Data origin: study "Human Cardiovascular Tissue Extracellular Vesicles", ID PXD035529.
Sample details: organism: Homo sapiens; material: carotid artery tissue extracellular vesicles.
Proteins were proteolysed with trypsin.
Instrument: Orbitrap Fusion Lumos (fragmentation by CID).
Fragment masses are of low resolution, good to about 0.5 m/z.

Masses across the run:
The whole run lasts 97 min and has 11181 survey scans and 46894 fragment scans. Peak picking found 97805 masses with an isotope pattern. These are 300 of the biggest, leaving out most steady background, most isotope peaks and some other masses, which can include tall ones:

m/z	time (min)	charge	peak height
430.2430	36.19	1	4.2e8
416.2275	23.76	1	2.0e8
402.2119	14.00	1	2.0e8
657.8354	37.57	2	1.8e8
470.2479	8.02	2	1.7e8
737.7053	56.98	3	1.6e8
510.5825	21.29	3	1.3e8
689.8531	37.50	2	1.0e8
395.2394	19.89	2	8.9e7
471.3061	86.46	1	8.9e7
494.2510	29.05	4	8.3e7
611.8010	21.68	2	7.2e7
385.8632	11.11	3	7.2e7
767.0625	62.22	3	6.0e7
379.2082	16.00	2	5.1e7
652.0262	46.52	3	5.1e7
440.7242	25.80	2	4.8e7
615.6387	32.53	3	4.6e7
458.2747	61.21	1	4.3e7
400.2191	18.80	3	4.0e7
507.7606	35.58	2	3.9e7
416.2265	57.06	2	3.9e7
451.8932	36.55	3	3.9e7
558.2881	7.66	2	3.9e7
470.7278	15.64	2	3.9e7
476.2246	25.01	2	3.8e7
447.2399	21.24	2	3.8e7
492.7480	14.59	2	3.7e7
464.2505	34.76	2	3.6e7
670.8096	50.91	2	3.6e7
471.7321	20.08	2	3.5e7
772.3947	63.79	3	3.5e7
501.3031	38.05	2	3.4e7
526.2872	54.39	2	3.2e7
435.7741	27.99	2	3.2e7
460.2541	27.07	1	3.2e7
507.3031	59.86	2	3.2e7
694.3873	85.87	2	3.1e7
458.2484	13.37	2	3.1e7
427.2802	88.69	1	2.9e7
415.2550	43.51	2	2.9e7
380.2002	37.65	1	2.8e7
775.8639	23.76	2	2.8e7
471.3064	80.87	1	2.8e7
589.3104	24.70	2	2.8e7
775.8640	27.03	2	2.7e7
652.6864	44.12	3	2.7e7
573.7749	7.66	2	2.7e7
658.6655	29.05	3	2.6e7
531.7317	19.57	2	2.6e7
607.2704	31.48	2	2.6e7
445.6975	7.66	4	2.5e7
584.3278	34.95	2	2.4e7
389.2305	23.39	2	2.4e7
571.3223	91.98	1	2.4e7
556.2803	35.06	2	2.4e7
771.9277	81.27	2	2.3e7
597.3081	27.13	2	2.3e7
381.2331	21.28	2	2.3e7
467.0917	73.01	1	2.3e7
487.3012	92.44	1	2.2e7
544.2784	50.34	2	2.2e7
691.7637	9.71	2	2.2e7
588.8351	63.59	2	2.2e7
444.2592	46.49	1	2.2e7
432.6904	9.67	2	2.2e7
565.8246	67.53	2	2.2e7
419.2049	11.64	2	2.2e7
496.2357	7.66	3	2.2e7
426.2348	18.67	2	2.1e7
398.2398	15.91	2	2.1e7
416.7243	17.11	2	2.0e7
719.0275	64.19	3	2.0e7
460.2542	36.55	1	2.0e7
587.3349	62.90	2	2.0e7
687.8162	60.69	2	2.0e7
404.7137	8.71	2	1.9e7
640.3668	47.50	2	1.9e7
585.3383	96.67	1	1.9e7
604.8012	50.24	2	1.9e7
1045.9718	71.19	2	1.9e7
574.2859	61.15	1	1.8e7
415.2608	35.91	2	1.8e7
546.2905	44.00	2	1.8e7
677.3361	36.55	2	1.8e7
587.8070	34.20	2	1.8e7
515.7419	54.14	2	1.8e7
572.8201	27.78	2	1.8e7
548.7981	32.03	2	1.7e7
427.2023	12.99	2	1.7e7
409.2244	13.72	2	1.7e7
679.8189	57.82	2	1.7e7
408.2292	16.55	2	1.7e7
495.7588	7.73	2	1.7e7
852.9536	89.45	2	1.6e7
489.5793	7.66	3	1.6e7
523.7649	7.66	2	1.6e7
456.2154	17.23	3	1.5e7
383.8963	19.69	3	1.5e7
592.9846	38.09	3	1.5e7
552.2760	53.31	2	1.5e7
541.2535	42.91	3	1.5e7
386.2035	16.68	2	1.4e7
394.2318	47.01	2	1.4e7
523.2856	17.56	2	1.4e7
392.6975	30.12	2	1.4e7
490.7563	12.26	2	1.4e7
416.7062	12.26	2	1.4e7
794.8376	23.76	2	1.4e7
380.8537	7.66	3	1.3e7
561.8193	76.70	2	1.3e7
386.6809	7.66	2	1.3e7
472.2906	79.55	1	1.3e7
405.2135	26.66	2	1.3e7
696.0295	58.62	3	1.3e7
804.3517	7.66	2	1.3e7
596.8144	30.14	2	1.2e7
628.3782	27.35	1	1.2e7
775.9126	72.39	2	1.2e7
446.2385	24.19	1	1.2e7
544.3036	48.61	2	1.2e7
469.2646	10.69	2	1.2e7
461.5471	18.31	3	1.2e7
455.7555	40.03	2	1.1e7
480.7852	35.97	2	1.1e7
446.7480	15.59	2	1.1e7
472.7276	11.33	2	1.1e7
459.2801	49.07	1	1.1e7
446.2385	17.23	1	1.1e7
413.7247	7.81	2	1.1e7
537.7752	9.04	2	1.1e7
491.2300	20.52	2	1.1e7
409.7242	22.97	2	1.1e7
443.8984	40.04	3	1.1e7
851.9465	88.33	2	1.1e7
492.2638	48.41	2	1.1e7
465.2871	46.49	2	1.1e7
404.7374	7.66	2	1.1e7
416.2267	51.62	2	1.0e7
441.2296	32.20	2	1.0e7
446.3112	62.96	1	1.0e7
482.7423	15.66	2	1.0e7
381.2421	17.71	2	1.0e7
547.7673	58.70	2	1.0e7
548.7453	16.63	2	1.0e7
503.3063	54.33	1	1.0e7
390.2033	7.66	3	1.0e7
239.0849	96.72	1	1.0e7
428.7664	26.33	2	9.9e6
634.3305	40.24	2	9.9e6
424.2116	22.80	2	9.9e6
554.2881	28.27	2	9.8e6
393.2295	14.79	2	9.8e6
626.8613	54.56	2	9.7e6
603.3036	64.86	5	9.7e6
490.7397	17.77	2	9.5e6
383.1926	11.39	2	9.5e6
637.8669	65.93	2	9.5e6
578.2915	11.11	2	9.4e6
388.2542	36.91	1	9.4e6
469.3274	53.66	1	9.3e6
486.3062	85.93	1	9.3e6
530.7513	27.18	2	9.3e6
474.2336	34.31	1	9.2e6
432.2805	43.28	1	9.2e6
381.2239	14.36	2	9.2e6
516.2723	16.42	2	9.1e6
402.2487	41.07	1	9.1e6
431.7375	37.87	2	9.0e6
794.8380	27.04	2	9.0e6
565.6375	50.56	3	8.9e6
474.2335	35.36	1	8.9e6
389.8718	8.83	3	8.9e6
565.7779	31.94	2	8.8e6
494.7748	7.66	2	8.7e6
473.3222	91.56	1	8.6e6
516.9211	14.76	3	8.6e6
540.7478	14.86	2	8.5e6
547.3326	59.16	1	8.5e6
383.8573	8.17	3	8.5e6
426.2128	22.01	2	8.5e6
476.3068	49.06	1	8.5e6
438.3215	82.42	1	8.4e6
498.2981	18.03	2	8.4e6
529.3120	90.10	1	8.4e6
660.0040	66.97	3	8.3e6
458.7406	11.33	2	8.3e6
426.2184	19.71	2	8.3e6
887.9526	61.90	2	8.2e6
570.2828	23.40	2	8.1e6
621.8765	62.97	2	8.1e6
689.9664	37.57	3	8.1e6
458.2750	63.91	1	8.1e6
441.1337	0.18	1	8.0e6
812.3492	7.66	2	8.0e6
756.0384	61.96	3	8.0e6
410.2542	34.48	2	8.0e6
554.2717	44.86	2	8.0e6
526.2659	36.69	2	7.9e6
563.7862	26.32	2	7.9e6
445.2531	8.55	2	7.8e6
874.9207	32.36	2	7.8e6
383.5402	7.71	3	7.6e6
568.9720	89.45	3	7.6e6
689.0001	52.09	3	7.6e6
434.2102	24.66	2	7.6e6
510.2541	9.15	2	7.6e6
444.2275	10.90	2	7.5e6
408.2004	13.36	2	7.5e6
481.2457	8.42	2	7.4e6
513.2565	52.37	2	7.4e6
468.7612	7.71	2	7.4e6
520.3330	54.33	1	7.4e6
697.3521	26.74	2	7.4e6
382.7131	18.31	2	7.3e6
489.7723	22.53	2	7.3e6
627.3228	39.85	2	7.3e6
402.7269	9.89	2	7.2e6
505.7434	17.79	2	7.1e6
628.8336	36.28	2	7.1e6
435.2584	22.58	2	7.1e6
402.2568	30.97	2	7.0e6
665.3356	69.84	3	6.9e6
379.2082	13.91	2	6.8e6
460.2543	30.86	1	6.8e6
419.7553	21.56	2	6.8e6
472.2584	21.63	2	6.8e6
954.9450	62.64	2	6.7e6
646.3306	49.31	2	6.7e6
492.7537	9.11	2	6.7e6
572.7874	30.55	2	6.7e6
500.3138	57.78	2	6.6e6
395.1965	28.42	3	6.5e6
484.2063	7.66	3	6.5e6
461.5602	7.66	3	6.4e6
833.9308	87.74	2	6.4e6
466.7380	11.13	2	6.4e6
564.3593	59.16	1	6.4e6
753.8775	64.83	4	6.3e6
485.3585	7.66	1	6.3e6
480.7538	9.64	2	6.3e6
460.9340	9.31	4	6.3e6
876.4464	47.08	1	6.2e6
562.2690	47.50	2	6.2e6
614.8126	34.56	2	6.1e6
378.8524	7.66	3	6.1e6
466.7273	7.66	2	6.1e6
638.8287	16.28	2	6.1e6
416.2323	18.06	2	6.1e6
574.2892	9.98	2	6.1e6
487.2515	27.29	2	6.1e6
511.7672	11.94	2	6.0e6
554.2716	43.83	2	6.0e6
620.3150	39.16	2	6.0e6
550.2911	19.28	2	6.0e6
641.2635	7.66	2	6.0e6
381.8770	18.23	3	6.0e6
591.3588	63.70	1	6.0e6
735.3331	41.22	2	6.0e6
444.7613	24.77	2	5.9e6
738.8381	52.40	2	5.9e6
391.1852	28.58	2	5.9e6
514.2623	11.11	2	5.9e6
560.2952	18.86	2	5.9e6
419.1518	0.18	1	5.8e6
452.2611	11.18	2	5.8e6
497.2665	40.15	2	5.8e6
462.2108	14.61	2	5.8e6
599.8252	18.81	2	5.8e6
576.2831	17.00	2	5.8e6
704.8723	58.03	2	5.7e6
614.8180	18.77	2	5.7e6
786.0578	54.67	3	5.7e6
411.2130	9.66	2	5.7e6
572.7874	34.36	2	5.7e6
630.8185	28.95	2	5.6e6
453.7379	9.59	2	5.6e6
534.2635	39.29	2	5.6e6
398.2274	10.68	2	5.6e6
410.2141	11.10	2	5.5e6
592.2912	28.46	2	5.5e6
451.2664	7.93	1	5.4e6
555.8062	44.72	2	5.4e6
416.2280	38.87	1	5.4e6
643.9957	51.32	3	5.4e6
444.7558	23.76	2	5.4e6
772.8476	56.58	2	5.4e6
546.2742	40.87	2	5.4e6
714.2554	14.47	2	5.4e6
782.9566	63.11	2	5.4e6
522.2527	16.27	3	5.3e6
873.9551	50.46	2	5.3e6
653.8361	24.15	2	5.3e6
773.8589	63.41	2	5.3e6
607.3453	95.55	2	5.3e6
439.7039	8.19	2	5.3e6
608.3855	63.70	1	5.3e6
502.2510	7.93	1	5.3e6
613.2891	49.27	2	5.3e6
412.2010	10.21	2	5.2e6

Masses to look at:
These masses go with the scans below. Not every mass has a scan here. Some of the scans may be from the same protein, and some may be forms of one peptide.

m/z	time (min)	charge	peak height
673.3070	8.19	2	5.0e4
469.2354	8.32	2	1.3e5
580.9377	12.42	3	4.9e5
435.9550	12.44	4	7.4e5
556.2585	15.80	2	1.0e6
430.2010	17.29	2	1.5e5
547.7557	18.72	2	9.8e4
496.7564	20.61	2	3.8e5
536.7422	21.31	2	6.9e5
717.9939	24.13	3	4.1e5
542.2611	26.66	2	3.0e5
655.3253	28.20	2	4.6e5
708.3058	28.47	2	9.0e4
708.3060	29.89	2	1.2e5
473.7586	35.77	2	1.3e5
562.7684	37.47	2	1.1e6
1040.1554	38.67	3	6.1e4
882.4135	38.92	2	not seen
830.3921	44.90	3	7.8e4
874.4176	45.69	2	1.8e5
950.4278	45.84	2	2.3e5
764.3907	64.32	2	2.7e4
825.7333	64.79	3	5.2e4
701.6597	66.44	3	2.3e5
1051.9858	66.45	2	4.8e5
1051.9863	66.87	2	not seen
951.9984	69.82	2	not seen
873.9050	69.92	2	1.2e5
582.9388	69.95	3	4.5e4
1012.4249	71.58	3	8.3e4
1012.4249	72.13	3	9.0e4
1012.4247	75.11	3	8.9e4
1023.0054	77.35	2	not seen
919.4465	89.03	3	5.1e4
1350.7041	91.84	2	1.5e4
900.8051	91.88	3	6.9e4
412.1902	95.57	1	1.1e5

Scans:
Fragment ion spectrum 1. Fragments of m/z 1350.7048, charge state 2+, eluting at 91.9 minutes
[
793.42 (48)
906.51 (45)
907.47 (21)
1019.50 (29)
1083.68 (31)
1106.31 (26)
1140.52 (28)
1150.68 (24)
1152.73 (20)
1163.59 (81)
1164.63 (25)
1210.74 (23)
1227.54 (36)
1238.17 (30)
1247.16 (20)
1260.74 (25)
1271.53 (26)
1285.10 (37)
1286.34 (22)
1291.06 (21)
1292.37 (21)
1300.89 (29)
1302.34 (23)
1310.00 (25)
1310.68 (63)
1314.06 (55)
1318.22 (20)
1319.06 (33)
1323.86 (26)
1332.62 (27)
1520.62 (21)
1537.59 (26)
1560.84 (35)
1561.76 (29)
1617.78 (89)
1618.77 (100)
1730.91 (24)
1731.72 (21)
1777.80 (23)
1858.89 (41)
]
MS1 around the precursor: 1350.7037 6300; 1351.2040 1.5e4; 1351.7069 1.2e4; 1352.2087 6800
Peak labels: 793.42 [y7], 906.51 [y8 +L], 1019.50 [y9 +I], 1163.59 [y11 +GS], 1310.68 [y12 +F], 1560.84 [y14 +SY], 1617.78 [y15 +G], 1730.91 [y16 +I], 1858.89 [y17 +Q], 1083.68 [b10], 1140.52 [b11 +G], 1227.54 [b12 +S], 1537.59 [b14 +YF], 1210.74 [b12-NH3], 1520.62 [b14-NH3], 1777.80 [b17-NH3], 907.47 [y8 isotope], 1164.63 [y11 isotope], 1561.76 [y14 isotope], 1618.77 [y15 isotope], 1731.72 [y16 isotope]
Peptide: ILQTLSGEQIGSYFGSILTTTDIDK (90%)

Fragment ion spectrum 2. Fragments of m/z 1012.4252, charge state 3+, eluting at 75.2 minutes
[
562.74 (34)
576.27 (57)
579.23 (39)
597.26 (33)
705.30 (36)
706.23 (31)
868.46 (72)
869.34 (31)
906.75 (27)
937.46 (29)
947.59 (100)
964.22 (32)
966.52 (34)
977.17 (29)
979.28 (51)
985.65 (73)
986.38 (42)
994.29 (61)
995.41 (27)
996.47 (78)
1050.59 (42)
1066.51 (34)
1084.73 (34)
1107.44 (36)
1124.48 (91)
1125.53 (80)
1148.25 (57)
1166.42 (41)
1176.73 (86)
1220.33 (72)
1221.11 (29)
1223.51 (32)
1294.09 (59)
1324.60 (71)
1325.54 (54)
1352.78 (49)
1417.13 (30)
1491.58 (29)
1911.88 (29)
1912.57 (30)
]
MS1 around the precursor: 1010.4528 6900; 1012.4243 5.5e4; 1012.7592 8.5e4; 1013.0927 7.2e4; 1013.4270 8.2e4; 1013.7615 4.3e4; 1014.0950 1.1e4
Peak labels: 576.27 [y5], 705.30 [y6 +E], 868.46 [y7 +Y], 996.47 [y8 +Q], 1124.48 [y9 +Q], 562.74 [y9++], 1223.51 [y10 +V], 1324.60 [y11 +T], 985.65 [y16++], 1148.25 [y19++ +PVE], 1176.73 [y20++ +G], 1220.33 [y21++ +S], 597.26 [b5], 937.46 [b9], 1066.51 [b10 +E], 1491.58 [b13 +DM(+31.99)F], 906.75 [b16++ +GYT], 1911.88 [b17 +V], 1084.73 [b19++ +QQ], 1166.42 [b20++ +Y], 977.17 [y16-NH3++], 579.23 [b5-H2O], 947.59 [b17-H2O++], 869.34 [y7 isotope], 1125.53 [y9 isotope], 1325.54 [y11 isotope]
Peptide: NSM(+15.99)TFSGPVEDM(+31.99)FGYTVQQYENEEGK (85%)

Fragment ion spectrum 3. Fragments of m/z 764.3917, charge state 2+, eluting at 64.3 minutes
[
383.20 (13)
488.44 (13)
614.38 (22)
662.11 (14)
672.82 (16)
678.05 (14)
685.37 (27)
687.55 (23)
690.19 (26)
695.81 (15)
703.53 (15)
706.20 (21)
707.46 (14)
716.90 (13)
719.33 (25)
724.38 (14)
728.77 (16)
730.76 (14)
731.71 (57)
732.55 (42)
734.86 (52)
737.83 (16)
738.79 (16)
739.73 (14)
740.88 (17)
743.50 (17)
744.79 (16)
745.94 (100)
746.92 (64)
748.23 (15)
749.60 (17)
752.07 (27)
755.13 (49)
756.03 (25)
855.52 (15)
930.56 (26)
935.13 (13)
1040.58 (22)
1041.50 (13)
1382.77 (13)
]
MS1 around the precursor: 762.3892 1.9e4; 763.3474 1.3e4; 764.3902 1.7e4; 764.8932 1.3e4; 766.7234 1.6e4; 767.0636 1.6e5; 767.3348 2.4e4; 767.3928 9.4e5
Peak labels: no ion series assigned
Peptide: none found

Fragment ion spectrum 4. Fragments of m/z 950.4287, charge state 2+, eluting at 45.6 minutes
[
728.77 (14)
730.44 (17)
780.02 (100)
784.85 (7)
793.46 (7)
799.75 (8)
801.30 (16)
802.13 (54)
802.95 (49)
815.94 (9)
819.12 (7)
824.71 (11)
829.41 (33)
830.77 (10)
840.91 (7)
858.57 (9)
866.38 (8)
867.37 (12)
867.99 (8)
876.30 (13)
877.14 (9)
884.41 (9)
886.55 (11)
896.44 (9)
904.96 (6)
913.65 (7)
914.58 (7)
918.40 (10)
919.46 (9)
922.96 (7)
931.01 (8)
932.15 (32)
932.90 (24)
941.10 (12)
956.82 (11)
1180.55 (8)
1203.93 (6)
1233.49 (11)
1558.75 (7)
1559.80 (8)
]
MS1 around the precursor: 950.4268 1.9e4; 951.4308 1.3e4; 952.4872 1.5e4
Peak labels: 730.44 [y6], 956.82 [y8 +PE], 1233.49 [y10 +M(+31.99)N], 1558.75 [y13 +PVE], 780.02 [y13++], 829.41 [y14++ +V], 830.77 [b7], 1559.80 [y13 isotope]
Peptide: LEVPVEM(+31.99)NPEGYM(+15.99)TSR (40%)

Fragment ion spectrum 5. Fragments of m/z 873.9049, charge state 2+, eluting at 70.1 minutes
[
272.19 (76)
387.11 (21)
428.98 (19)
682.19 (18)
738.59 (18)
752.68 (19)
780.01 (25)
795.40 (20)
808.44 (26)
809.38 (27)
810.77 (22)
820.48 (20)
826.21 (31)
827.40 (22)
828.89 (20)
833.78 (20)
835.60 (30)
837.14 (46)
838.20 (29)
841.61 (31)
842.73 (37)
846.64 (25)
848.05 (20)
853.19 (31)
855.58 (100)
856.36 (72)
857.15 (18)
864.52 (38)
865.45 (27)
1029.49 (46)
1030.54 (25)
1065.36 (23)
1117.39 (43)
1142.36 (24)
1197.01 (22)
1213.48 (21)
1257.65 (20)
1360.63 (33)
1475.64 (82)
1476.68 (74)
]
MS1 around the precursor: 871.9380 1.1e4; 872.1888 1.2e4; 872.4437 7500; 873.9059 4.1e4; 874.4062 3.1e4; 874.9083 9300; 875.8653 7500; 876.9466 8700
Peak labels: 272.19 [y2 +PR], 387.11 [y3 +D], 809.38 [y6 +QFF], 1029.49 [y8 +GM(+31.99)], 1257.65 [y10 +DI], 780.01 [y13++ +ITS], 1213.48 [b11], 1360.63 [b12 +F], 1475.64 [b13 +D], 864.52 [precursor-H2O++], 1030.54 [y8 isotope], 1476.68 [b13 isotope]
Peptide: TSITSDIGM(+31.99)QFFDPR (90%)

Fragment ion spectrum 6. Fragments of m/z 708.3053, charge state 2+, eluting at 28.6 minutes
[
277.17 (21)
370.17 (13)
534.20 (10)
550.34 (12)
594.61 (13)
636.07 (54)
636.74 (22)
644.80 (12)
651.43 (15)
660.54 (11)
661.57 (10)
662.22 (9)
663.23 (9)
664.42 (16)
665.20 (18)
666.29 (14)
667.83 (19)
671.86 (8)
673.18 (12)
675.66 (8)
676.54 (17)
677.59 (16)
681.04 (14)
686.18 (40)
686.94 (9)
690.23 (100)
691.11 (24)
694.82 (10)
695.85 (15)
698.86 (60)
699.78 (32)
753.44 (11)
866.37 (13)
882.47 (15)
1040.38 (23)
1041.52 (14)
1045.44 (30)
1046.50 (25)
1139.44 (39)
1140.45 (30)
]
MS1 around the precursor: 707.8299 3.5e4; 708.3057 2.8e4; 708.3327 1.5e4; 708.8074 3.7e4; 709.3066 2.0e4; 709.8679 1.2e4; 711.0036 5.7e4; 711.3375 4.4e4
Peak labels: 550.34 [y6], 665.20 [y7 +D], 1040.38 [y10 +DM(+15.99)L], 1139.44 [y11 +V], 277.17 [b2 +IM(+31.99)], 866.37 [b7], 698.86 [precursor-H2O++], 1041.52 [y10 isotope], 1140.45 [y11 isotope]
Peptide: IM(+31.99)VDM(+15.99)LDSDGSGK (40%)

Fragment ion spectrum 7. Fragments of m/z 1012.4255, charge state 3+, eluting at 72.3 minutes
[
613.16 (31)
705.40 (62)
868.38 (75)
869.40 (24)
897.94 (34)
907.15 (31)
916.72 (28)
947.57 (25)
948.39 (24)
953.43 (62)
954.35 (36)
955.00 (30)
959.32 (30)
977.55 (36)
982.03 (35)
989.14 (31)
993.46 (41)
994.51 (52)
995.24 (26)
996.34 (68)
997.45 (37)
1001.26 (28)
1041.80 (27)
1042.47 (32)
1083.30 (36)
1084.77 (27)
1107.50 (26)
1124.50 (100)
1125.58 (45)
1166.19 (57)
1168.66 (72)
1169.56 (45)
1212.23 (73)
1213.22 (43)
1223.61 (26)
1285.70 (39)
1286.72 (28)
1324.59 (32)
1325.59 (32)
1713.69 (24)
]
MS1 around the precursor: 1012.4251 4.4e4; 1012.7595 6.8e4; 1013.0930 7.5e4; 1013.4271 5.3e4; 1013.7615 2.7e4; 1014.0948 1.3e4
Peak labels: 705.40 [y6], 868.38 [y7 +Y], 996.34 [y8 +Q], 1124.50 [y9 +Q], 1223.61 [y10 +V], 1324.59 [y11 +T], 977.55 [y16++], 1041.80 [y17++ +E], 1168.66 [y20++ +GPV], 1212.23 [y21++ +S], 1285.70 [y22++ +F], 613.16 [b5], 953.43 [b9], 907.15 [b16++], 1084.77 [b19++ +VQQ], 1166.19 [b20++ +Y], 1107.50 [y9-NH3], 897.94 [b16-H2O++], 947.57 [b17-H2O++], 869.40 [y7 isotope], 954.35 [b9 isotope], 997.45 [y8 isotope], 1125.58 [y9 isotope], 1325.59 [y11 isotope]
Peptide: NSM(+31.99)TFSGPVEDM(+15.99)FGYTVQQYENEEGK (35%)

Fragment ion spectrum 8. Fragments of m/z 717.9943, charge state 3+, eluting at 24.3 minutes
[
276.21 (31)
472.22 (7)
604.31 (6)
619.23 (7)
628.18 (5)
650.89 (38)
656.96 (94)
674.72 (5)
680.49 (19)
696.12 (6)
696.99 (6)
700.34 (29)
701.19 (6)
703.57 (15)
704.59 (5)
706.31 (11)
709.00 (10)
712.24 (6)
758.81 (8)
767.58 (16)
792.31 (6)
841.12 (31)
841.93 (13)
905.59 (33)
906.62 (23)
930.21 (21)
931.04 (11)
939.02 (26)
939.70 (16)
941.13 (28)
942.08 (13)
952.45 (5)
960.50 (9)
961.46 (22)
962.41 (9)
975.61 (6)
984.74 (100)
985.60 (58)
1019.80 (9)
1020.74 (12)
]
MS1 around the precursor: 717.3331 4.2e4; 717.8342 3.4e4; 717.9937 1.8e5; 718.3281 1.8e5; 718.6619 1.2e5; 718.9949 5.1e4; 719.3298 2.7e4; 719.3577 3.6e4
Peak labels: 276.21 [y2 +TR], 1019.80 [y8], 703.57 [y12++], 767.58 [y13++ +Q], 841.12 [y14++ +M(+15.99)], 905.59 [y15++ +E], 604.31 [y15+++], 941.13 [y16++ +A], 984.74 [y17++ +S], 656.96 [y17+++], 1020.74 [b10], 939.02 [b17++], 758.81 [y13-H2O++], 975.61 [y17-H2O++], 930.21 [b17-H2O++], 712.24 [precursor-H2O+++]
Peptide: LASAEM(+15.99)QGSELQVTM(+31.99)HDTR (85%)

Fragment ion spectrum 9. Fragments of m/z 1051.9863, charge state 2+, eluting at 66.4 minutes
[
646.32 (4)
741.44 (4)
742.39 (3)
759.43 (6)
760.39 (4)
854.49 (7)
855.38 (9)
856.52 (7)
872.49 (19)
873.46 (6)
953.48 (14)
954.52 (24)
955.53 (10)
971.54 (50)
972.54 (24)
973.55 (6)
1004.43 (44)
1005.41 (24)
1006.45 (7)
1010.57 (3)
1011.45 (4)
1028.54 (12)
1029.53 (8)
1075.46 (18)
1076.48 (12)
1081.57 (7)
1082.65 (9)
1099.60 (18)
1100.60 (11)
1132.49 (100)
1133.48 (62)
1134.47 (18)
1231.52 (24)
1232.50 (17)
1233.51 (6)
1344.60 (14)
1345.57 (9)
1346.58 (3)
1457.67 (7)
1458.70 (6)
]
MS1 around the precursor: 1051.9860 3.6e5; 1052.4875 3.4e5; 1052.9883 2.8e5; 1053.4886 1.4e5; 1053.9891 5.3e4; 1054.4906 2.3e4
Peak labels: 760.39 [y6], 1004.43 [y8 +PM(+15.99)], 1075.46 [y9 +A], 1132.49 [y10 +G], 1231.52 [y11 +V], 1344.60 [y12 +L], 1457.67 [y13 +L], 646.32 [b6], 759.43 [b7 +L], 872.49 [b8 +L], 971.54 [b9 +V], 1028.54 [b10 +G], 1099.60 [b11 +A], 741.44 [b7-H2O], 854.49 [b8-H2O], 855.38 [b8-NH3], 953.48 [b9-H2O], 954.52 [b9-NH3], 1010.57 [b10-H2O], 1011.45 [b10-NH3], 1081.57 [b11-H2O], 1082.65 [b11-NH3], 873.46 [b8 isotope], 955.53 [b9-NH3 isotope], 972.54 [b9 isotope], 1005.41 [y8 isotope], 1029.53 [b10 isotope], 1076.48 [y9 isotope], 1100.60 [b11 isotope], 1133.48 [y10 isotope], 1232.50 [y11 isotope], 1345.57 [y12 isotope], 1458.70 [y13 isotope]
Peptide: DSNTDILLVGAPM(+15.99)YM(+31.99)GTEK (35%)

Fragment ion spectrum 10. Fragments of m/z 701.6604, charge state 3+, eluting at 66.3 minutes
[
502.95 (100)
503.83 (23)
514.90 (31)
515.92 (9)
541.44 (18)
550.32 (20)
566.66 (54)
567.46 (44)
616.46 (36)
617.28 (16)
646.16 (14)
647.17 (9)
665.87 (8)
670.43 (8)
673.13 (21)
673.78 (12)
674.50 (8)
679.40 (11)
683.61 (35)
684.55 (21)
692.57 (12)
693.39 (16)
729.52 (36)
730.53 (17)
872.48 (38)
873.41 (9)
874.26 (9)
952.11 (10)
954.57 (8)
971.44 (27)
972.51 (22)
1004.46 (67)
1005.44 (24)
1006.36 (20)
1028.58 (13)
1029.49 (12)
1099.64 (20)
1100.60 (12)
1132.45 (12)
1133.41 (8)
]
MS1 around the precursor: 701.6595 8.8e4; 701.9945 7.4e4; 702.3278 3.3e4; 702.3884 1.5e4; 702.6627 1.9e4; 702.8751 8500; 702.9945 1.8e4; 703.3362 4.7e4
Peak labels: 1004.46 [y8], 502.95 [y8++], 1132.45 [y10 +GA], 566.66 [y10++], 616.46 [y11++ +V], 673.13 [y12++ +L], 729.52 [y13++ +L], 646.16 [b6], 872.48 [b8 +LL], 1028.58 [b10 +VG], 514.90 [b10++], 1099.64 [b11 +A], 550.32 [b11++], 541.44 [b11-H2O++], 873.41 [b8 isotope], 1005.44 [y8 isotope], 1100.60 [b11 isotope], 1133.41 [y10 isotope]
Peptide: DSNTDILLVGAPM(+31.99)YM(+15.99)GTEK (35%)

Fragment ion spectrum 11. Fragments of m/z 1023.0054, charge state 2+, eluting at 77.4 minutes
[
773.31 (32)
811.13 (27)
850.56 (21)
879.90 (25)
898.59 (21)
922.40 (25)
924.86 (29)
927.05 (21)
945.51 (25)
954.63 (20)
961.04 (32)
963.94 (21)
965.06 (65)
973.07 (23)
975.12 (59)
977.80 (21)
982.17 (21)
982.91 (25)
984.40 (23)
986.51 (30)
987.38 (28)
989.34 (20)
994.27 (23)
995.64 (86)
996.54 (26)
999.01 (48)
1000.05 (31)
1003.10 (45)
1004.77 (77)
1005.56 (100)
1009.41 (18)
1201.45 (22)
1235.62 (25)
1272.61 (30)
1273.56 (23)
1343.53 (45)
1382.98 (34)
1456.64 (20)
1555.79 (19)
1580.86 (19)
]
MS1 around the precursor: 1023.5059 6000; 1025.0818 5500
Peak labels: 1201.45 [y11], 1272.61 [y12 +A], 1343.53 [y13 +A], 1456.64 [y14 +I], 1555.79 [y15 +V], 773.31 [b8], 1235.62 [b12], 1273.56 [y12 isotope]
Peptide: FEGGVVIAADM(+31.99)LGSYGSLAR (40%)

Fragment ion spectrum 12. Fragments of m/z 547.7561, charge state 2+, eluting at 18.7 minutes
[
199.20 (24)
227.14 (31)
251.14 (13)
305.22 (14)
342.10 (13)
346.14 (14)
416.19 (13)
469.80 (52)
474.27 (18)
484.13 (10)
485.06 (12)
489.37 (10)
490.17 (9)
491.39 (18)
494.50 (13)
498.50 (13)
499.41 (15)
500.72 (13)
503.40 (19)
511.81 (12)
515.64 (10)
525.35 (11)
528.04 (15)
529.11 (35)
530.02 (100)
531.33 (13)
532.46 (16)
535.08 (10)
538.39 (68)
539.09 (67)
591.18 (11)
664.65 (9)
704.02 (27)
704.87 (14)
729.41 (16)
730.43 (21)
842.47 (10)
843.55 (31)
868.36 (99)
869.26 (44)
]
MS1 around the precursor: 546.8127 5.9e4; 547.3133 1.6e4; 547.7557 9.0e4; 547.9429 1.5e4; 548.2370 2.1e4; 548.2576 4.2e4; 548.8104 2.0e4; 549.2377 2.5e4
Peak labels: 868.36 [y8], 491.39 [y9++ +L], 227.14 [b2 +LL], 342.10 [b3 +D], 528.04 [b5 +DA], 199.20 [a2], 538.39 [precursor-H2O++], 869.26 [y8 isotope]
Peptide: LLDDAM(+31.99)AADK (35%)

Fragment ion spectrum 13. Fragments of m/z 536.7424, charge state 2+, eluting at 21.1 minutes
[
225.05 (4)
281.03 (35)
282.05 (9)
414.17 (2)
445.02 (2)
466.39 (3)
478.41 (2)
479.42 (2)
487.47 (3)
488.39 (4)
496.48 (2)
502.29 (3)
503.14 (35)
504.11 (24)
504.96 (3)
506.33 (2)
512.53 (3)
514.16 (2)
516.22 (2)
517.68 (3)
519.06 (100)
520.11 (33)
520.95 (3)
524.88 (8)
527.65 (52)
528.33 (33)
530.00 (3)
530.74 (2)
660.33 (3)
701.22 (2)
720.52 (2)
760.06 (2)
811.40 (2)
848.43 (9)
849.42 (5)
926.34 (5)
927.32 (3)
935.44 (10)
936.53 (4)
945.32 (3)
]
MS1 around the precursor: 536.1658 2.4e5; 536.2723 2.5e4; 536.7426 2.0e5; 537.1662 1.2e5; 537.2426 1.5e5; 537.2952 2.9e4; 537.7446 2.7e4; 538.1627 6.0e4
Peak labels: 701.22 [y5], 848.43 [y6 +F], 935.44 [y7 +S], 225.05 [b2 +HS], 811.40 [b6], 926.34 [b7 +D], 527.65 [precursor-H2O++], 849.42 [y6 isotope], 927.32 [b7 isotope], 936.53 [y7 isotope]
Peptide: HSFYM(+31.99)LDK (85%)

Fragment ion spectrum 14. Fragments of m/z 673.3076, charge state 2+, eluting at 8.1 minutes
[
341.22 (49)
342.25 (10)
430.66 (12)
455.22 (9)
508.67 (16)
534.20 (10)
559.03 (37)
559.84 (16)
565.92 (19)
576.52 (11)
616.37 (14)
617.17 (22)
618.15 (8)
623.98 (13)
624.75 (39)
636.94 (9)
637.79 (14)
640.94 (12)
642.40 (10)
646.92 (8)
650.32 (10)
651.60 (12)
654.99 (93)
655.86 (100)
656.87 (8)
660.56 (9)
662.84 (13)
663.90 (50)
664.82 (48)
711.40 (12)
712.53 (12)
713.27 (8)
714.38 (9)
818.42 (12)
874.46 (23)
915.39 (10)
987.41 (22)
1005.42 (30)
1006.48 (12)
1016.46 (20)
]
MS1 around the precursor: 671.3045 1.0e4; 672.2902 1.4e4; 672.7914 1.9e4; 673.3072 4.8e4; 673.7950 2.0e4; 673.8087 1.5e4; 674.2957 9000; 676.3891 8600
Peak labels: 341.22 [y3 +PPK], 711.40 [y6 +QQN], 874.46 [y7 +M(+31.99)], 1005.42 [b8], 617.17 [b5-H2O], 987.41 [b8-H2O], 455.22 [y4 or b4-NH3], 663.90 [precursor-H2O++], 618.15 [b5-H2O isotope], 1006.48 [b8 isotope]
Peptide: EDQVM(+31.99)QQNPPK (40%)

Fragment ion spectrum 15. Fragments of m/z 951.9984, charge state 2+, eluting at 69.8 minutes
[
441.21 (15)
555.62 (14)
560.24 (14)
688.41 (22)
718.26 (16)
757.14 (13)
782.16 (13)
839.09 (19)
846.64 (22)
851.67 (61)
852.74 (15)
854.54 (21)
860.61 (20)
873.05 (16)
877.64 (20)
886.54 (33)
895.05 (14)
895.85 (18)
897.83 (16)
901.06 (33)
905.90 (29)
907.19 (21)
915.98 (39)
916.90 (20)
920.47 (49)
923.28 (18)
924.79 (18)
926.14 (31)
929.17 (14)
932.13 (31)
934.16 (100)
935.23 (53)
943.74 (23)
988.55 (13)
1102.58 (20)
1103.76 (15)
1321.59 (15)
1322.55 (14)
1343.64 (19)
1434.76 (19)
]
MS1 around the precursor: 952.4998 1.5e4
Peak labels: 560.24 [y5], 688.41 [y6 +Q], 1321.59 [y11], 1434.76 [y12 +L], 718.26 [y12++], 839.09 [y14++ +LE], 895.85 [y15++ +L], 860.61 [b7], 988.55 [b8 +Q], 1102.58 [b9 +N], 1343.64 [b11 +IQ], 886.54 [y15-H2O++], 441.21 [a4], 1103.76 [b9 isotope], 1322.55 [y11 isotope]
Peptide: ILLELDM(+31.99)QNIQDNLAK (90%)

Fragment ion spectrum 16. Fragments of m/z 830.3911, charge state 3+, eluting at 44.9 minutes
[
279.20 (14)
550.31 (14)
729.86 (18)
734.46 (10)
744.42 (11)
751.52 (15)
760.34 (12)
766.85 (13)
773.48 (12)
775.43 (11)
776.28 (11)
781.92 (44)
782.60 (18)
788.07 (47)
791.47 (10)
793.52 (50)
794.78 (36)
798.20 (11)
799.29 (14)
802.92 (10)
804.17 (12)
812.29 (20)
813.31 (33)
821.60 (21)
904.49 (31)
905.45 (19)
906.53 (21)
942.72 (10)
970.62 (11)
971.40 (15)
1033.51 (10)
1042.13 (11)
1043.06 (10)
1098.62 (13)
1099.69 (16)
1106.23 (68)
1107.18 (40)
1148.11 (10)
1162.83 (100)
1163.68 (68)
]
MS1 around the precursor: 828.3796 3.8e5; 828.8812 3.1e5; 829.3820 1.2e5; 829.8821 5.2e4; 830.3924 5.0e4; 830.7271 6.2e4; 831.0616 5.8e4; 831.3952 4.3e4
Peak labels: 279.20 [y2 +LM(+15.99)], 550.31 [y5 +TGL], 904.49 [y8 +PEQ], 942.72 [y18++], 760.34 [b9], 793.52 [b17++], 906.53 [b19++ +PE], 970.62 [b20++ +Q], 1106.23 [b23++ +TGL], 1162.83 [b24++ +L], 905.45 [y8 isotope]
Peptide: GAPPPGEPGLSHSGSEQPEQTGLLM(+15.99) (90%)

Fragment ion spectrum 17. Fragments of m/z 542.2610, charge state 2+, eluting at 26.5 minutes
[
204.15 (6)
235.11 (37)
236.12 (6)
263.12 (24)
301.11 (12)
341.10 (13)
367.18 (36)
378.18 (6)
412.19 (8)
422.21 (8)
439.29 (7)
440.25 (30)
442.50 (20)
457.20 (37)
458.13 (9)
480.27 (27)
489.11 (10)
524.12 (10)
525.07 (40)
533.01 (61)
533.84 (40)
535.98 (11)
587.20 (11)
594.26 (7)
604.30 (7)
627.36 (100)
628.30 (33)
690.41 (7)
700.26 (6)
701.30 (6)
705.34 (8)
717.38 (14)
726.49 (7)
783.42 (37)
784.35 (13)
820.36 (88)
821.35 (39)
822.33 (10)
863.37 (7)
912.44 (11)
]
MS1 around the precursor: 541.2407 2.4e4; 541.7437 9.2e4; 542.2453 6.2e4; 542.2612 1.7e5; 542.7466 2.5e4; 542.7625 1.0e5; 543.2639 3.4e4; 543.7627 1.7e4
Peak labels: 204.15 [y2 +GK], 367.18 [y3 +M(+31.99)], 480.27 [y4 +I], 627.36 [y5 +F], 726.49 [y6 +V], 783.42 [y7 +G], 912.44 [y8 +E], 301.11 [b3 +GNE], 457.20 [b5 +GV], 604.30 [b6 +F], 717.38 [b7 +I], 341.10 [b4-NH3], 439.29 [b5-H2O], 587.20 [b6-NH3], 700.26 [b7-NH3], 863.37 [b8-NH3], 533.01 [precursor-H2O++], 458.13 [b5 isotope], 628.30 [y5 isotope], 784.35 [y7 isotope]
Peptide: GNEGVFIM(+31.99)GK (85%)

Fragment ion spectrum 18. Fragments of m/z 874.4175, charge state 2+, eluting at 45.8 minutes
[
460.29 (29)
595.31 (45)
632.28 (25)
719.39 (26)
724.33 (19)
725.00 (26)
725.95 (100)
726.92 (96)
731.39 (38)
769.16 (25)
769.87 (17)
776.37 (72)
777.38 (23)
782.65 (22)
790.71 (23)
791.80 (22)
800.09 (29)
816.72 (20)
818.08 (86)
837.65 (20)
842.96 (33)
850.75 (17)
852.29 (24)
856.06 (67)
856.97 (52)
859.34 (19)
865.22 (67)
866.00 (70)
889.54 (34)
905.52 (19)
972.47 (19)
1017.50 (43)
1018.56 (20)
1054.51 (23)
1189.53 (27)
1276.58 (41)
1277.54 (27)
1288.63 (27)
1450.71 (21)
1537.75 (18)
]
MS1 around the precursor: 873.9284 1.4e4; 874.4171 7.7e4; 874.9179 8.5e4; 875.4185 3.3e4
Peak labels: 460.29 [y3 +WVR], 632.28 [y5 +GD], 719.39 [y6 +S], 776.37 [y7 +G], 889.54 [y8 +L], 1017.50 [y9 +Q], 1189.53 [y11 +GD], 595.31 [y11++], 1276.58 [y12 +S], 1450.71 [y14 +SS], 725.95 [y14++], 1537.75 [y15 +S], 818.08 [y16++ +P], 731.39 [b8], 859.34 [b9 +Q], 972.47 [b10 +L], 1288.63 [b14], 865.22 [precursor-H2O++], 777.38 [y7 isotope], 1018.56 [y9 isotope], 1277.54 [y12 isotope]
Peptide: LPSSSSGDQLGSGDWVR (99%)

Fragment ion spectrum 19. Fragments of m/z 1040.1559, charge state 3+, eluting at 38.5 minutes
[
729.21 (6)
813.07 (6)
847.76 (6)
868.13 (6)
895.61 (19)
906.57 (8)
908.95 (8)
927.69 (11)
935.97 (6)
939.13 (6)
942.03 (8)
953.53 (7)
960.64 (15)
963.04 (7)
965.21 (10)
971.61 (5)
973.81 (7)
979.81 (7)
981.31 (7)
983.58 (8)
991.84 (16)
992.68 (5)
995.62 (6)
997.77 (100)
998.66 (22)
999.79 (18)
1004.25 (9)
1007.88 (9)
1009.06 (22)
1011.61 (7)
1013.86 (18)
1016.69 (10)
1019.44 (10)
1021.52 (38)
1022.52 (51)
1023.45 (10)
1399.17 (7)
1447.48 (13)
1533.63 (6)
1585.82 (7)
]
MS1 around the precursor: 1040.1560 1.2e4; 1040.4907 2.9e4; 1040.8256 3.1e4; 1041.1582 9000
Peak labels: 1021.52 [y11], 1533.63 [y16], 1011.61 [y21++], 1447.48 [y30++], 965.21 [y30+++], 997.77 [y31+++ +P], 960.64 [b11], 729.21 [b16++], 1585.82 [b17 +Q], 906.57 [b19++ +PE]
Peptide: GAPPPGEPGLSHSGSEQPEQTGLLM(+31.99)GGASGGAR (30%); MAANM(+15.99)YRVGDYVYFENSSSNPYLVRR (5%)
More than one sequence is compatible with the scan.

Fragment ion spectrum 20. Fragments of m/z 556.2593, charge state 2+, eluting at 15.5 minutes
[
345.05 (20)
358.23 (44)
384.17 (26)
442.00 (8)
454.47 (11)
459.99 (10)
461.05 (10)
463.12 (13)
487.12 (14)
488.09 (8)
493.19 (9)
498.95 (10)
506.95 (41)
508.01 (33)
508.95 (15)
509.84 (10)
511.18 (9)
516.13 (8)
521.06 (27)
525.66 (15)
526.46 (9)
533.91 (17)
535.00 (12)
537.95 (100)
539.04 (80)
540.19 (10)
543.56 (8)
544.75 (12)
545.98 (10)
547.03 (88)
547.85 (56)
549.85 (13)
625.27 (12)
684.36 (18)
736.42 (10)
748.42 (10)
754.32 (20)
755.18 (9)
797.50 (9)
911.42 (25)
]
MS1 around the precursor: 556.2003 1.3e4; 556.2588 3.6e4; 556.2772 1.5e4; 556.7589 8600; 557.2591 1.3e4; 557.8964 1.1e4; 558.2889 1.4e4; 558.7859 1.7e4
Peak labels: 358.23 [y3 +PNK], 487.12 [y4 +E], 748.42 [y6 +NF], 911.42 [y7 +M(+31.99)], 506.95 [y8++ +T], 625.27 [b5], 754.32 [b6 +E], 547.03 [precursor-H2O++], 755.18 [b6 isotope]
Peptide: VTM(+31.99)NFEPNK (90%)

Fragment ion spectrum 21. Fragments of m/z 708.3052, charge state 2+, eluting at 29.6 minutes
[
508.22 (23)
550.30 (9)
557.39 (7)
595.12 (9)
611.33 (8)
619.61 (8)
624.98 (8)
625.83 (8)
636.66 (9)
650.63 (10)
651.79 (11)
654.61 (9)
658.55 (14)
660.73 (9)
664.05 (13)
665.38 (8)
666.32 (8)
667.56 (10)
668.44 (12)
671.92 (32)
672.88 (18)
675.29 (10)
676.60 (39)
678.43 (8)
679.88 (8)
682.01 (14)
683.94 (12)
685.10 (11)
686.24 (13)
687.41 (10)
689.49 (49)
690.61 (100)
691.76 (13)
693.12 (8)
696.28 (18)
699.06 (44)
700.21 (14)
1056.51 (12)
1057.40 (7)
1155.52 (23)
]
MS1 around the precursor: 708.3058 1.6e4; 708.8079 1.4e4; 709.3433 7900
Peak labels: 550.30 [y6], 665.38 [y7 +D], 1056.51 [y10 +DM(+31.99)L], 1155.52 [y11 +V], 651.79 [y12++ +M(+15.99)], 699.06 [precursor-H2O++], 1057.40 [y10 isotope]
Peptide: IM(+15.99)VDM(+31.99)LDSDGSGK (40%)

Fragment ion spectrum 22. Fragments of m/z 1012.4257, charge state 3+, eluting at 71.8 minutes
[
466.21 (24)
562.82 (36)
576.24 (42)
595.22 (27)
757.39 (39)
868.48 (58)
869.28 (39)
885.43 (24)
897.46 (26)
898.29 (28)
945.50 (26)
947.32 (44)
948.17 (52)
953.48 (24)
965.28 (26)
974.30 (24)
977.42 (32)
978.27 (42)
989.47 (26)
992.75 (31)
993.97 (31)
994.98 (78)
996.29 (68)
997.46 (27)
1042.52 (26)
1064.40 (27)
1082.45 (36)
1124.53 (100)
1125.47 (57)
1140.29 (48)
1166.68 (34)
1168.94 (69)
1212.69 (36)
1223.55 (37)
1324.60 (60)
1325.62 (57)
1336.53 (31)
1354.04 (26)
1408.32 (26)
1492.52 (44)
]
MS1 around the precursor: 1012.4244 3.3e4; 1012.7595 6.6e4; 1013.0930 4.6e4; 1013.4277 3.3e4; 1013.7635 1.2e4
Peak labels: 576.24 [y5], 868.48 [y7 +YE], 996.29 [y8 +Q], 1124.53 [y9 +Q], 562.82 [y9++], 1223.55 [y10 +V], 1324.60 [y11 +T], 977.42 [y16++], 1140.29 [y19++ +PVE], 1168.94 [y20++ +G], 1336.53 [y23++ +TFS], 466.21 [b4], 757.39 [b7 +FSG], 953.48 [b9 +PV], 1082.45 [b10 +E], 595.22 [b5-H2O], 1064.40 [b10-H2O], 898.29 [b16-H2O++ or b16-NH3++], 869.28 [y7 isotope], 997.46 [y8 isotope], 1125.47 [y9 isotope], 1325.62 [y11 isotope]
Peptide: NSM(+31.99)TFSGPVEDM(+15.99)FGYTVQQYENEEGK (35%)

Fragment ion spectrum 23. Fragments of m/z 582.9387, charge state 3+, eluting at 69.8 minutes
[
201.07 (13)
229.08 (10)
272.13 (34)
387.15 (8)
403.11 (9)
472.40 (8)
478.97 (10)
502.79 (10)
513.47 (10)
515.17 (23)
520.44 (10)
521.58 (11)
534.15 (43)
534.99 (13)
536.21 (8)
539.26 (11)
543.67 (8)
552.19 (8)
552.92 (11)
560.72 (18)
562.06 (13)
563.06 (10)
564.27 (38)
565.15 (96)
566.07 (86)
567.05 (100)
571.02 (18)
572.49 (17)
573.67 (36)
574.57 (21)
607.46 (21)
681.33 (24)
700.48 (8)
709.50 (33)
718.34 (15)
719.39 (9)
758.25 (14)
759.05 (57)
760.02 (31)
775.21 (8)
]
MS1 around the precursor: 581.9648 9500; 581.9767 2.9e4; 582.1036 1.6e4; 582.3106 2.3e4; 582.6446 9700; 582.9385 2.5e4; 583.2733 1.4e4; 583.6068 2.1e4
Peak labels: 272.13 [y2 +PR], 387.15 [y3 +D], 534.15 [y4 +F], 681.33 [y5 +F], 515.17 [y8++ +GM(+31.99)Q], 403.11 [b4], 718.34 [b7 +SDI], 775.21 [b8 +G], 607.46 [b11++ +M(+31.99)QF], 472.40 [b5-H2O], 534.99 [y4 isotope], 719.39 [b7 isotope]
Peptide: TSITSDIGM(+31.99)QFFDPR (90%)

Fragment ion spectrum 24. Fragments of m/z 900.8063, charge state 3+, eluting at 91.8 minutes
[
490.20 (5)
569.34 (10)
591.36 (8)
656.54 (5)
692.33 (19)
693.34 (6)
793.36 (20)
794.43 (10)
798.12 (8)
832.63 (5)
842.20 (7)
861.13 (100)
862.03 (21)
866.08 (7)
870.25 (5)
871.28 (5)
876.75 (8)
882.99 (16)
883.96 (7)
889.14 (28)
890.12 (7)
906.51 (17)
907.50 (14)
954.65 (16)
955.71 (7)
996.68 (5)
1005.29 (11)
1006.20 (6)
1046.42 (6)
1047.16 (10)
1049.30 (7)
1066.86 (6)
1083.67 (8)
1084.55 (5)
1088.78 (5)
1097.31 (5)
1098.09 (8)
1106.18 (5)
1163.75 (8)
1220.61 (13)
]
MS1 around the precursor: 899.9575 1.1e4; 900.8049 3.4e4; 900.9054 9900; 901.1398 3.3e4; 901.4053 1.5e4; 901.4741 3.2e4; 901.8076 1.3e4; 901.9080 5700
The same neutral mass as scan 1, at another charge and at about the same time. Recurring here: scan 1's b10, y7 and y8.
Peak labels: 490.20 [y4], 591.36 [y5 +T], 692.33 [y6 +T], 793.36 [y7 +T], 906.51 [y8 +L], 866.08 [y16++], 569.34 [b5], 656.54 [b6 +S], 1083.67 [b10], 798.12 [b15++], 954.65 [b18++ +SIL], 1005.29 [b19++ +T], 1106.18 [b21++ +TT], 1220.61 [b23++ +DI], 889.14 [b17-H2O++], 1163.75 [b22++ or y11], 693.34 [y6 isotope], 794.43 [y7 isotope], 1084.55 [b10 isotope]
Peptide: ILQTLSGEQIGSYFGSILTTTDIDK (99%)

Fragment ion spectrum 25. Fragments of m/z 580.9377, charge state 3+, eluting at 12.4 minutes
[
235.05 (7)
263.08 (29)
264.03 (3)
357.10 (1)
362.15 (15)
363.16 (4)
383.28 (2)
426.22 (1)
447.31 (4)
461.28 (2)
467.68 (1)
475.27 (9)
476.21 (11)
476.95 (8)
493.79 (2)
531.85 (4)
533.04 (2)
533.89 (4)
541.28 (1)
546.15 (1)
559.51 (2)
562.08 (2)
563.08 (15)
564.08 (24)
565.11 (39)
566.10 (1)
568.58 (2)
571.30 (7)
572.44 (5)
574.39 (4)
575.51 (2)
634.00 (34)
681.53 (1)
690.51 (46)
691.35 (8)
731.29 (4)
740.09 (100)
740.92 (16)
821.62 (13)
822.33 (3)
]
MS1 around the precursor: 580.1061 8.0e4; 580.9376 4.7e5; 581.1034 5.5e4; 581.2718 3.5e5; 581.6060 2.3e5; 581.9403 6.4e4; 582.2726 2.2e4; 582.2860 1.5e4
Peak labels: 476.21 [y8++], 533.89 [y9++ +D], 634.00 [y11++ +VT], 690.51 [y12++ +I], 740.09 [y13++ +V], 821.62 [y14++ +M(+31.99)], 263.08 [b2 +VM(+31.99)], 362.15 [b3 +V], 475.27 [b4 +I], 574.39 [b5 +V], 235.05 [a2], 363.16 [b3 isotope]
Peptide: VM(+31.99)VIVTDGESHDNHR (90%)

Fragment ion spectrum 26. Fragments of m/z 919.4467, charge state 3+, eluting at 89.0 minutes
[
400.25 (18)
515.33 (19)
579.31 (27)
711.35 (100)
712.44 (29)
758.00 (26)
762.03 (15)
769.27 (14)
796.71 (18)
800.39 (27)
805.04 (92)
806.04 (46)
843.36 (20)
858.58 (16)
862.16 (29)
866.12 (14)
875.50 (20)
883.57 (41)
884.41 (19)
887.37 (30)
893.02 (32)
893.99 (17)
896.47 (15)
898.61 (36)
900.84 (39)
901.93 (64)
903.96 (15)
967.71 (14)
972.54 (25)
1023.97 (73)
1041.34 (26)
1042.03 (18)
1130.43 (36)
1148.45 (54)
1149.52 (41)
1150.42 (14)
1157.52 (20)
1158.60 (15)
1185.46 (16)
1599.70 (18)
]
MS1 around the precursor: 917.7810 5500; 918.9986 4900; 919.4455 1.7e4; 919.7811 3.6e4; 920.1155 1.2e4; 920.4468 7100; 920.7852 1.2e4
Peak labels: 400.25 [y3 +PQR], 515.33 [y4 +D], 711.35 [y6 +PV], 858.58 [y7 +F], 972.54 [y8 +N], 1157.52 [y10 +NA], 579.31 [y10++], 805.04 [y14++], 1041.34 [y18++], 1148.45 [b9], 1599.70 [b13], 800.39 [b13++], 893.02 [b15++ +NA], 1023.97 [b17++ +NF], 1130.43 [b9-H2O], 712.44 [y6 isotope], 1149.52 [b9 isotope], 1158.60 [y10 isotope]
Peptide: M(+31.99)YSYVTEELPQLINANFPVDPQR (35%)

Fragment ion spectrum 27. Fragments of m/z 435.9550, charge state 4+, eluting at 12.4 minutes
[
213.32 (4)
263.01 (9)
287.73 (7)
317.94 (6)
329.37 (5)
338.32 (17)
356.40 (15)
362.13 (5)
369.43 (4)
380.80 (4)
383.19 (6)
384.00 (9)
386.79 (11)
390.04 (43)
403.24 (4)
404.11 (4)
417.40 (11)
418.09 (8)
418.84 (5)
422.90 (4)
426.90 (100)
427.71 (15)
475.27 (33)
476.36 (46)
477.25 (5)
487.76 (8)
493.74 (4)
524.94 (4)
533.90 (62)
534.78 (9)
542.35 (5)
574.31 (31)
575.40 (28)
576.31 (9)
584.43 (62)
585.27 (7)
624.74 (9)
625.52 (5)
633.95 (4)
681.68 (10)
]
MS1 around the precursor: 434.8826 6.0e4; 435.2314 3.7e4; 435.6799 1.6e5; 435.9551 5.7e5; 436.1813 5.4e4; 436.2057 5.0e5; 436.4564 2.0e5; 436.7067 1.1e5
Same neutral mass as scan 25, in a different charge state and at about the same time. The peaks in common include that scan's b2, b3, b4, b5, y8++, y9++ and y11++.
Peak labels: 476.36 [y8++], 533.90 [y9++ +D], 356.40 [y9+++], 584.43 [y10++ +T], 390.04 [y10+++], 633.95 [y11++ +V], 263.01 [b2 +VM(+31.99)], 362.13 [b3 +V], 475.27 [b4 +I], 574.31 [b5 +V], 338.32 [b6++ +T], 624.74 [y11-H2O++], 386.79 [b7-H2O++]
Peptide: VM(+31.99)VIVTDGESHDNHR (85%)

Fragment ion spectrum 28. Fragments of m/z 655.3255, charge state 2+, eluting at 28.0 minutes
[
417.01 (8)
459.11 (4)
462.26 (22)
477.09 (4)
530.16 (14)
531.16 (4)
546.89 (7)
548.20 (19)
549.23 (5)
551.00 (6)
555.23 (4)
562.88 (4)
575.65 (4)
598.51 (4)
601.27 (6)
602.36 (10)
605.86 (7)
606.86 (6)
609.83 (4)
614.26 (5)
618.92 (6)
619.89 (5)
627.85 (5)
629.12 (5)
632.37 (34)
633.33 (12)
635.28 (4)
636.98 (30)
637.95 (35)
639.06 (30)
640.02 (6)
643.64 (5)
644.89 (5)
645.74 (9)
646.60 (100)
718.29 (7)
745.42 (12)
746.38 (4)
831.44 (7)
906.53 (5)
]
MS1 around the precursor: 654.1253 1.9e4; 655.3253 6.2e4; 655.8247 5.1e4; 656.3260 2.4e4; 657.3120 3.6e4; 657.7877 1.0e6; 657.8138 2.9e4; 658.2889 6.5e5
Peak labels: 462.26 [y4], 632.37 [y6 +GI], 745.42 [y7 +L], 614.26 [y6-H2O], 477.09 [b4-NH3], 548.20 [b5-NH3], 718.29 [b7-NH3], 831.44 [b8-NH3], 646.60 [precursor-H2O++], 549.23 [b5-NH3 isotope], 633.33 [y6 isotope], 746.38 [y7 isotope]
Peptide: QTM(+31.99)TALGIDTAR (40%)

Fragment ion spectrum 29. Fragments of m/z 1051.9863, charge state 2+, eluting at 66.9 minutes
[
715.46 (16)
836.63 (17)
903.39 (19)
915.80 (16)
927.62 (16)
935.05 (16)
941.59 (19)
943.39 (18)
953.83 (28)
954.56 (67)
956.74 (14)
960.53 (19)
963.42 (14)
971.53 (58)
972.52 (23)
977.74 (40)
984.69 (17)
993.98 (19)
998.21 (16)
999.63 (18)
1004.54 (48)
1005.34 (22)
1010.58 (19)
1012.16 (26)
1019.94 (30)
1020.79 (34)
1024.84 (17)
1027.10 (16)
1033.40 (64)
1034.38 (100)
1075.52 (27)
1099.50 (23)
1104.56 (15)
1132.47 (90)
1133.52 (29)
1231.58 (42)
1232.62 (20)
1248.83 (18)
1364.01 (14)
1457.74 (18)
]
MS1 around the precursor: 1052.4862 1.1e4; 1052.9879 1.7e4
Peak labels: 1004.54 [y8], 1075.52 [y9 +A], 1132.47 [y10 +G], 1231.58 [y11 +V], 1457.74 [y13 +LL], 971.53 [b9], 1099.50 [b11 +GA], 954.56 [b9-NH3], 1010.58 [b10-H2O], 972.52 [b9 isotope], 1133.52 [y10 isotope], 1232.62 [y11 isotope]
Peptide: DSNTDILLVGAPM(+31.99)YM(+15.99)GTEK (30%)

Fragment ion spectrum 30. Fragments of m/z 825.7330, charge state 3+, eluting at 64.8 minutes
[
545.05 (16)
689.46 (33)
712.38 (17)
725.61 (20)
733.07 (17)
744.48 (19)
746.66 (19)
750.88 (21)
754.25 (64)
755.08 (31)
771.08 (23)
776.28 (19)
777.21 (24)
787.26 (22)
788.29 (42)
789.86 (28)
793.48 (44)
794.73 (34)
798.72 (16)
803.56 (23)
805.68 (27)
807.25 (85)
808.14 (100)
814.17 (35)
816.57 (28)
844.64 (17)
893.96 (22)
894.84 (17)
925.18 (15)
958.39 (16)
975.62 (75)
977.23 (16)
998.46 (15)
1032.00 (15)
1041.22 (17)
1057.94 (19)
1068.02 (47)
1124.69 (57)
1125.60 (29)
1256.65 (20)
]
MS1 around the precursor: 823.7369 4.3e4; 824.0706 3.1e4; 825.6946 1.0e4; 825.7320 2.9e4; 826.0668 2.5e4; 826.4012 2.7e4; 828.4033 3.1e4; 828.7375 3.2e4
Peak labels: 746.66 [y6], 803.56 [y7 +G], 975.62 [y9 +GD], 545.05 [y10++ +L], 788.29 [y14++], 844.64 [y15++ +I], 893.96 [y16++ +V], 1068.02 [y19++ +GQM(+31.99)], 1124.69 [y20++ +L], 689.46 [b6], 925.18 [b17-H2O++]
Peptide: QVLGQM(+31.99)VIDEELLGDGHSYSPR (35%)

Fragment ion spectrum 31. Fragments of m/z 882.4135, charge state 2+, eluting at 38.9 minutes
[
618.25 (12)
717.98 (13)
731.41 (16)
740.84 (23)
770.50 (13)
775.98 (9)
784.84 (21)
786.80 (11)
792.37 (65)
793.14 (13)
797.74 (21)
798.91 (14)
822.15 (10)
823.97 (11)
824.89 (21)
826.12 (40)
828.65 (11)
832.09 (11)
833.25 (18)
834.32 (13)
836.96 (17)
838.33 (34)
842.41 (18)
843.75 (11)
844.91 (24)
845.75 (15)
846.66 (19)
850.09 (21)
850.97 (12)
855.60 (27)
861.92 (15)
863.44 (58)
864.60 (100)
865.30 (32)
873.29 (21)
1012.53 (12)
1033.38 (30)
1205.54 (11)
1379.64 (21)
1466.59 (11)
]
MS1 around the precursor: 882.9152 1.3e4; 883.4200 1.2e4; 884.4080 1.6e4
Peak labels: 792.37 [y7], 1033.38 [y9 +QL], 1205.54 [y11 +GD], 1379.64 [y13 +SS], 1466.59 [y14 +S], 826.12 [y16++ +PS], 731.41 [b8], 842.41 [b9-NH3], 1012.53 [b11-NH3], 873.29 [precursor-H2O++]
Peptide: LPSSSSGDQLGSGDW(+15.99)VR (35%)

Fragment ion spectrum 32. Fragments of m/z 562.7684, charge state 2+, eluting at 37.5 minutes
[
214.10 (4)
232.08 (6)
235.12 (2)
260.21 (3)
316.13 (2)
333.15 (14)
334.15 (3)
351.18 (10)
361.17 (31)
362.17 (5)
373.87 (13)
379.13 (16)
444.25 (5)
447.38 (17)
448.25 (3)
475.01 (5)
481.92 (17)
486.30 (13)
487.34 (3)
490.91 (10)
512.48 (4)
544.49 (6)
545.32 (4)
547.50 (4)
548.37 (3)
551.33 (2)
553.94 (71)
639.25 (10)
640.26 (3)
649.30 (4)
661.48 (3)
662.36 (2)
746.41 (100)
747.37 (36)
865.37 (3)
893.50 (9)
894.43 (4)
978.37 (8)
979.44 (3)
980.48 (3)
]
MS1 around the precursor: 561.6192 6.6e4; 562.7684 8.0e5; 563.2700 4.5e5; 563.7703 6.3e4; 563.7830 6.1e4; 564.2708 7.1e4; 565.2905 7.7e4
Peak labels: 260.21 [y2 +LK], 486.30 [y4 +PE], 649.30 [y5 +M(+31.99)], 746.41 [y6 +P], 373.87 [y6++], 893.50 [y7 +F], 447.38 [y7++], 490.91 [y8++ +S], 232.08 [b3 +SGS], 379.13 [b4 +F], 639.25 [b6 +PM(+31.99)], 865.37 [b8 +PE], 978.37 [b9 +L], 481.92 [y8-H2O++], 214.10 [b3-H2O], 361.17 [b4-H2O], 351.18 [a4], 553.94 [precursor-H2O++], 487.34 [y4 isotope], 640.26 [b6 isotope], 747.37 [y6 isotope], 894.43 [y7 isotope], 979.44 [b9 isotope]
Peptide: SGSFPM(+31.99)PELK (90%)

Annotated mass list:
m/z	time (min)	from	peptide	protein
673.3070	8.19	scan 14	EDQVM(+31.99)QQNPPK (only a guess)	MYH7, if the peptide is right
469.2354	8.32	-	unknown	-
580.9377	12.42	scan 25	VM(+31.99)VIVTDGESHDNHR	ITGA1
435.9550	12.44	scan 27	VM(+31.99)VIVTDGESHDNHR	ITGA1
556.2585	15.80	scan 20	VTM(+31.99)NFEPNK	ITGA1
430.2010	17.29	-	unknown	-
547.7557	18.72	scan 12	LLDDAM(+31.99)AADK (only a guess)	GLOD4, if the peptide is right
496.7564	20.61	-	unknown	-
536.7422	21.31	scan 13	HSFYM(+31.99)LDK	ITGA1
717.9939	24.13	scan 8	LASAEM(+15.99)QGSELQVTM(+31.99)HDTR	BCAM
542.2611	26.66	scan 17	GNEGVFIM(+31.99)GK	SGCB
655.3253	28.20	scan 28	QTM(+31.99)TALGIDTAR (only a guess)	ITGA1, if the peptide is right
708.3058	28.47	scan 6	IM(+31.99)VDM(+15.99)LDSDGSGK (only a guess)	CAPN2, if the peptide is right
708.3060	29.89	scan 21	IM(+15.99)VDM(+31.99)LDSDGSGK (only a guess)	CAPN2, if the peptide is right
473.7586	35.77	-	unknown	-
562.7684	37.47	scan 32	SGSFPM(+31.99)PELK	ITGA1
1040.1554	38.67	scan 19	GAPPPGEPGLSHSGSEQPEQTGLLM(+31.99)GGASGGAR (only a guess)	BCAM, if the peptide is right
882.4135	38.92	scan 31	LPSSSSGDQLGSGDW(+15.99)VR (only a guess)	SGCB, if the peptide is right
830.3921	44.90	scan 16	GAPPPGEPGLSHSGSEQPEQTGLLM(+15.99)	BCAM
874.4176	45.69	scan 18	LPSSSSGDQLGSGDWVR	SGCB
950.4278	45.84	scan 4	LEVPVEM(+31.99)NPEGYM(+15.99)TSR (only a guess)	BCAM, if the peptide is right
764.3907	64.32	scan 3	unknown	-
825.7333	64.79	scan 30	QVLGQM(+31.99)VIDEELLGDGHSYSPR (only a guess)	PSMB4, if the peptide is right
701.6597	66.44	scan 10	DSNTDILLVGAPM(+31.99)YM(+15.99)GTEK (only a guess)	ITGA1, if the peptide is right
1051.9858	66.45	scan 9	DSNTDILLVGAPM(+15.99)YM(+31.99)GTEK (only a guess)	ITGA1, if the peptide is right
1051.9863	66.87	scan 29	DSNTDILLVGAPM(+31.99)YM(+15.99)GTEK (only a guess)	ITGA1, if the peptide is right
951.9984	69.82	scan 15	ILLELDM(+31.99)QNIQDNLAK	ABCA6
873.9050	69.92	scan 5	TSITSDIGM(+31.99)QFFDPR	SGCB
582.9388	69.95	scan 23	TSITSDIGM(+31.99)QFFDPR	SGCB
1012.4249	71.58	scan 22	NSM(+31.99)TFSGPVEDM(+15.99)FGYTVQQYENEEGK (only a guess)	ITGA1, if the peptide is right
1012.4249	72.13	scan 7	NSM(+31.99)TFSGPVEDM(+15.99)FGYTVQQYENEEGK (only a guess)	ITGA1, if the peptide is right
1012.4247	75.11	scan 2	NSM(+15.99)TFSGPVEDM(+31.99)FGYTVQQYENEEGK	ITGA1
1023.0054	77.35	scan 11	FEGGVVIAADM(+31.99)LGSYGSLAR (only a guess)	PSMB4, if the peptide is right
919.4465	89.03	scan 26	M(+31.99)YSYVTEELPQLINANFPVDPQR (only a guess)	ESD, if the peptide is right
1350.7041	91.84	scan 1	ILQTLSGEQIGSYFGSILTTTDIDK	ITGA1
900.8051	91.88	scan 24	ILQTLSGEQIGSYFGSILTTTDIDK	ITGA1
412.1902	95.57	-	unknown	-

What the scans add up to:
- Scans 1, 2, 13, 20, 24, 25, 27 and 32: 6 peptides of Integrin alpha-1 (ITGA1, P56199). These scans cover residues 35-60, 275-289, 477-501, 672-680, 759-766 and 992-1001 of its 1179 residues. Scans 7, 9, 10, 22, 28 and 29 may belong here too.
- Scans 5, 17, 18 and 23: 3 peptides of Beta-sarcoglycan (SGCB, Q16585). These scans cover residues 160-174, 228-237 and 268-284 of its 318 residues. Scan 31 may belong here too.
- Scans 8 and 16: 2 peptides of Basal cell adhesion molecule (BCAM, P50895). These scans cover residues 78-96 and 586-610 of its 628 residues. Scans 4 and 19 may belong here too.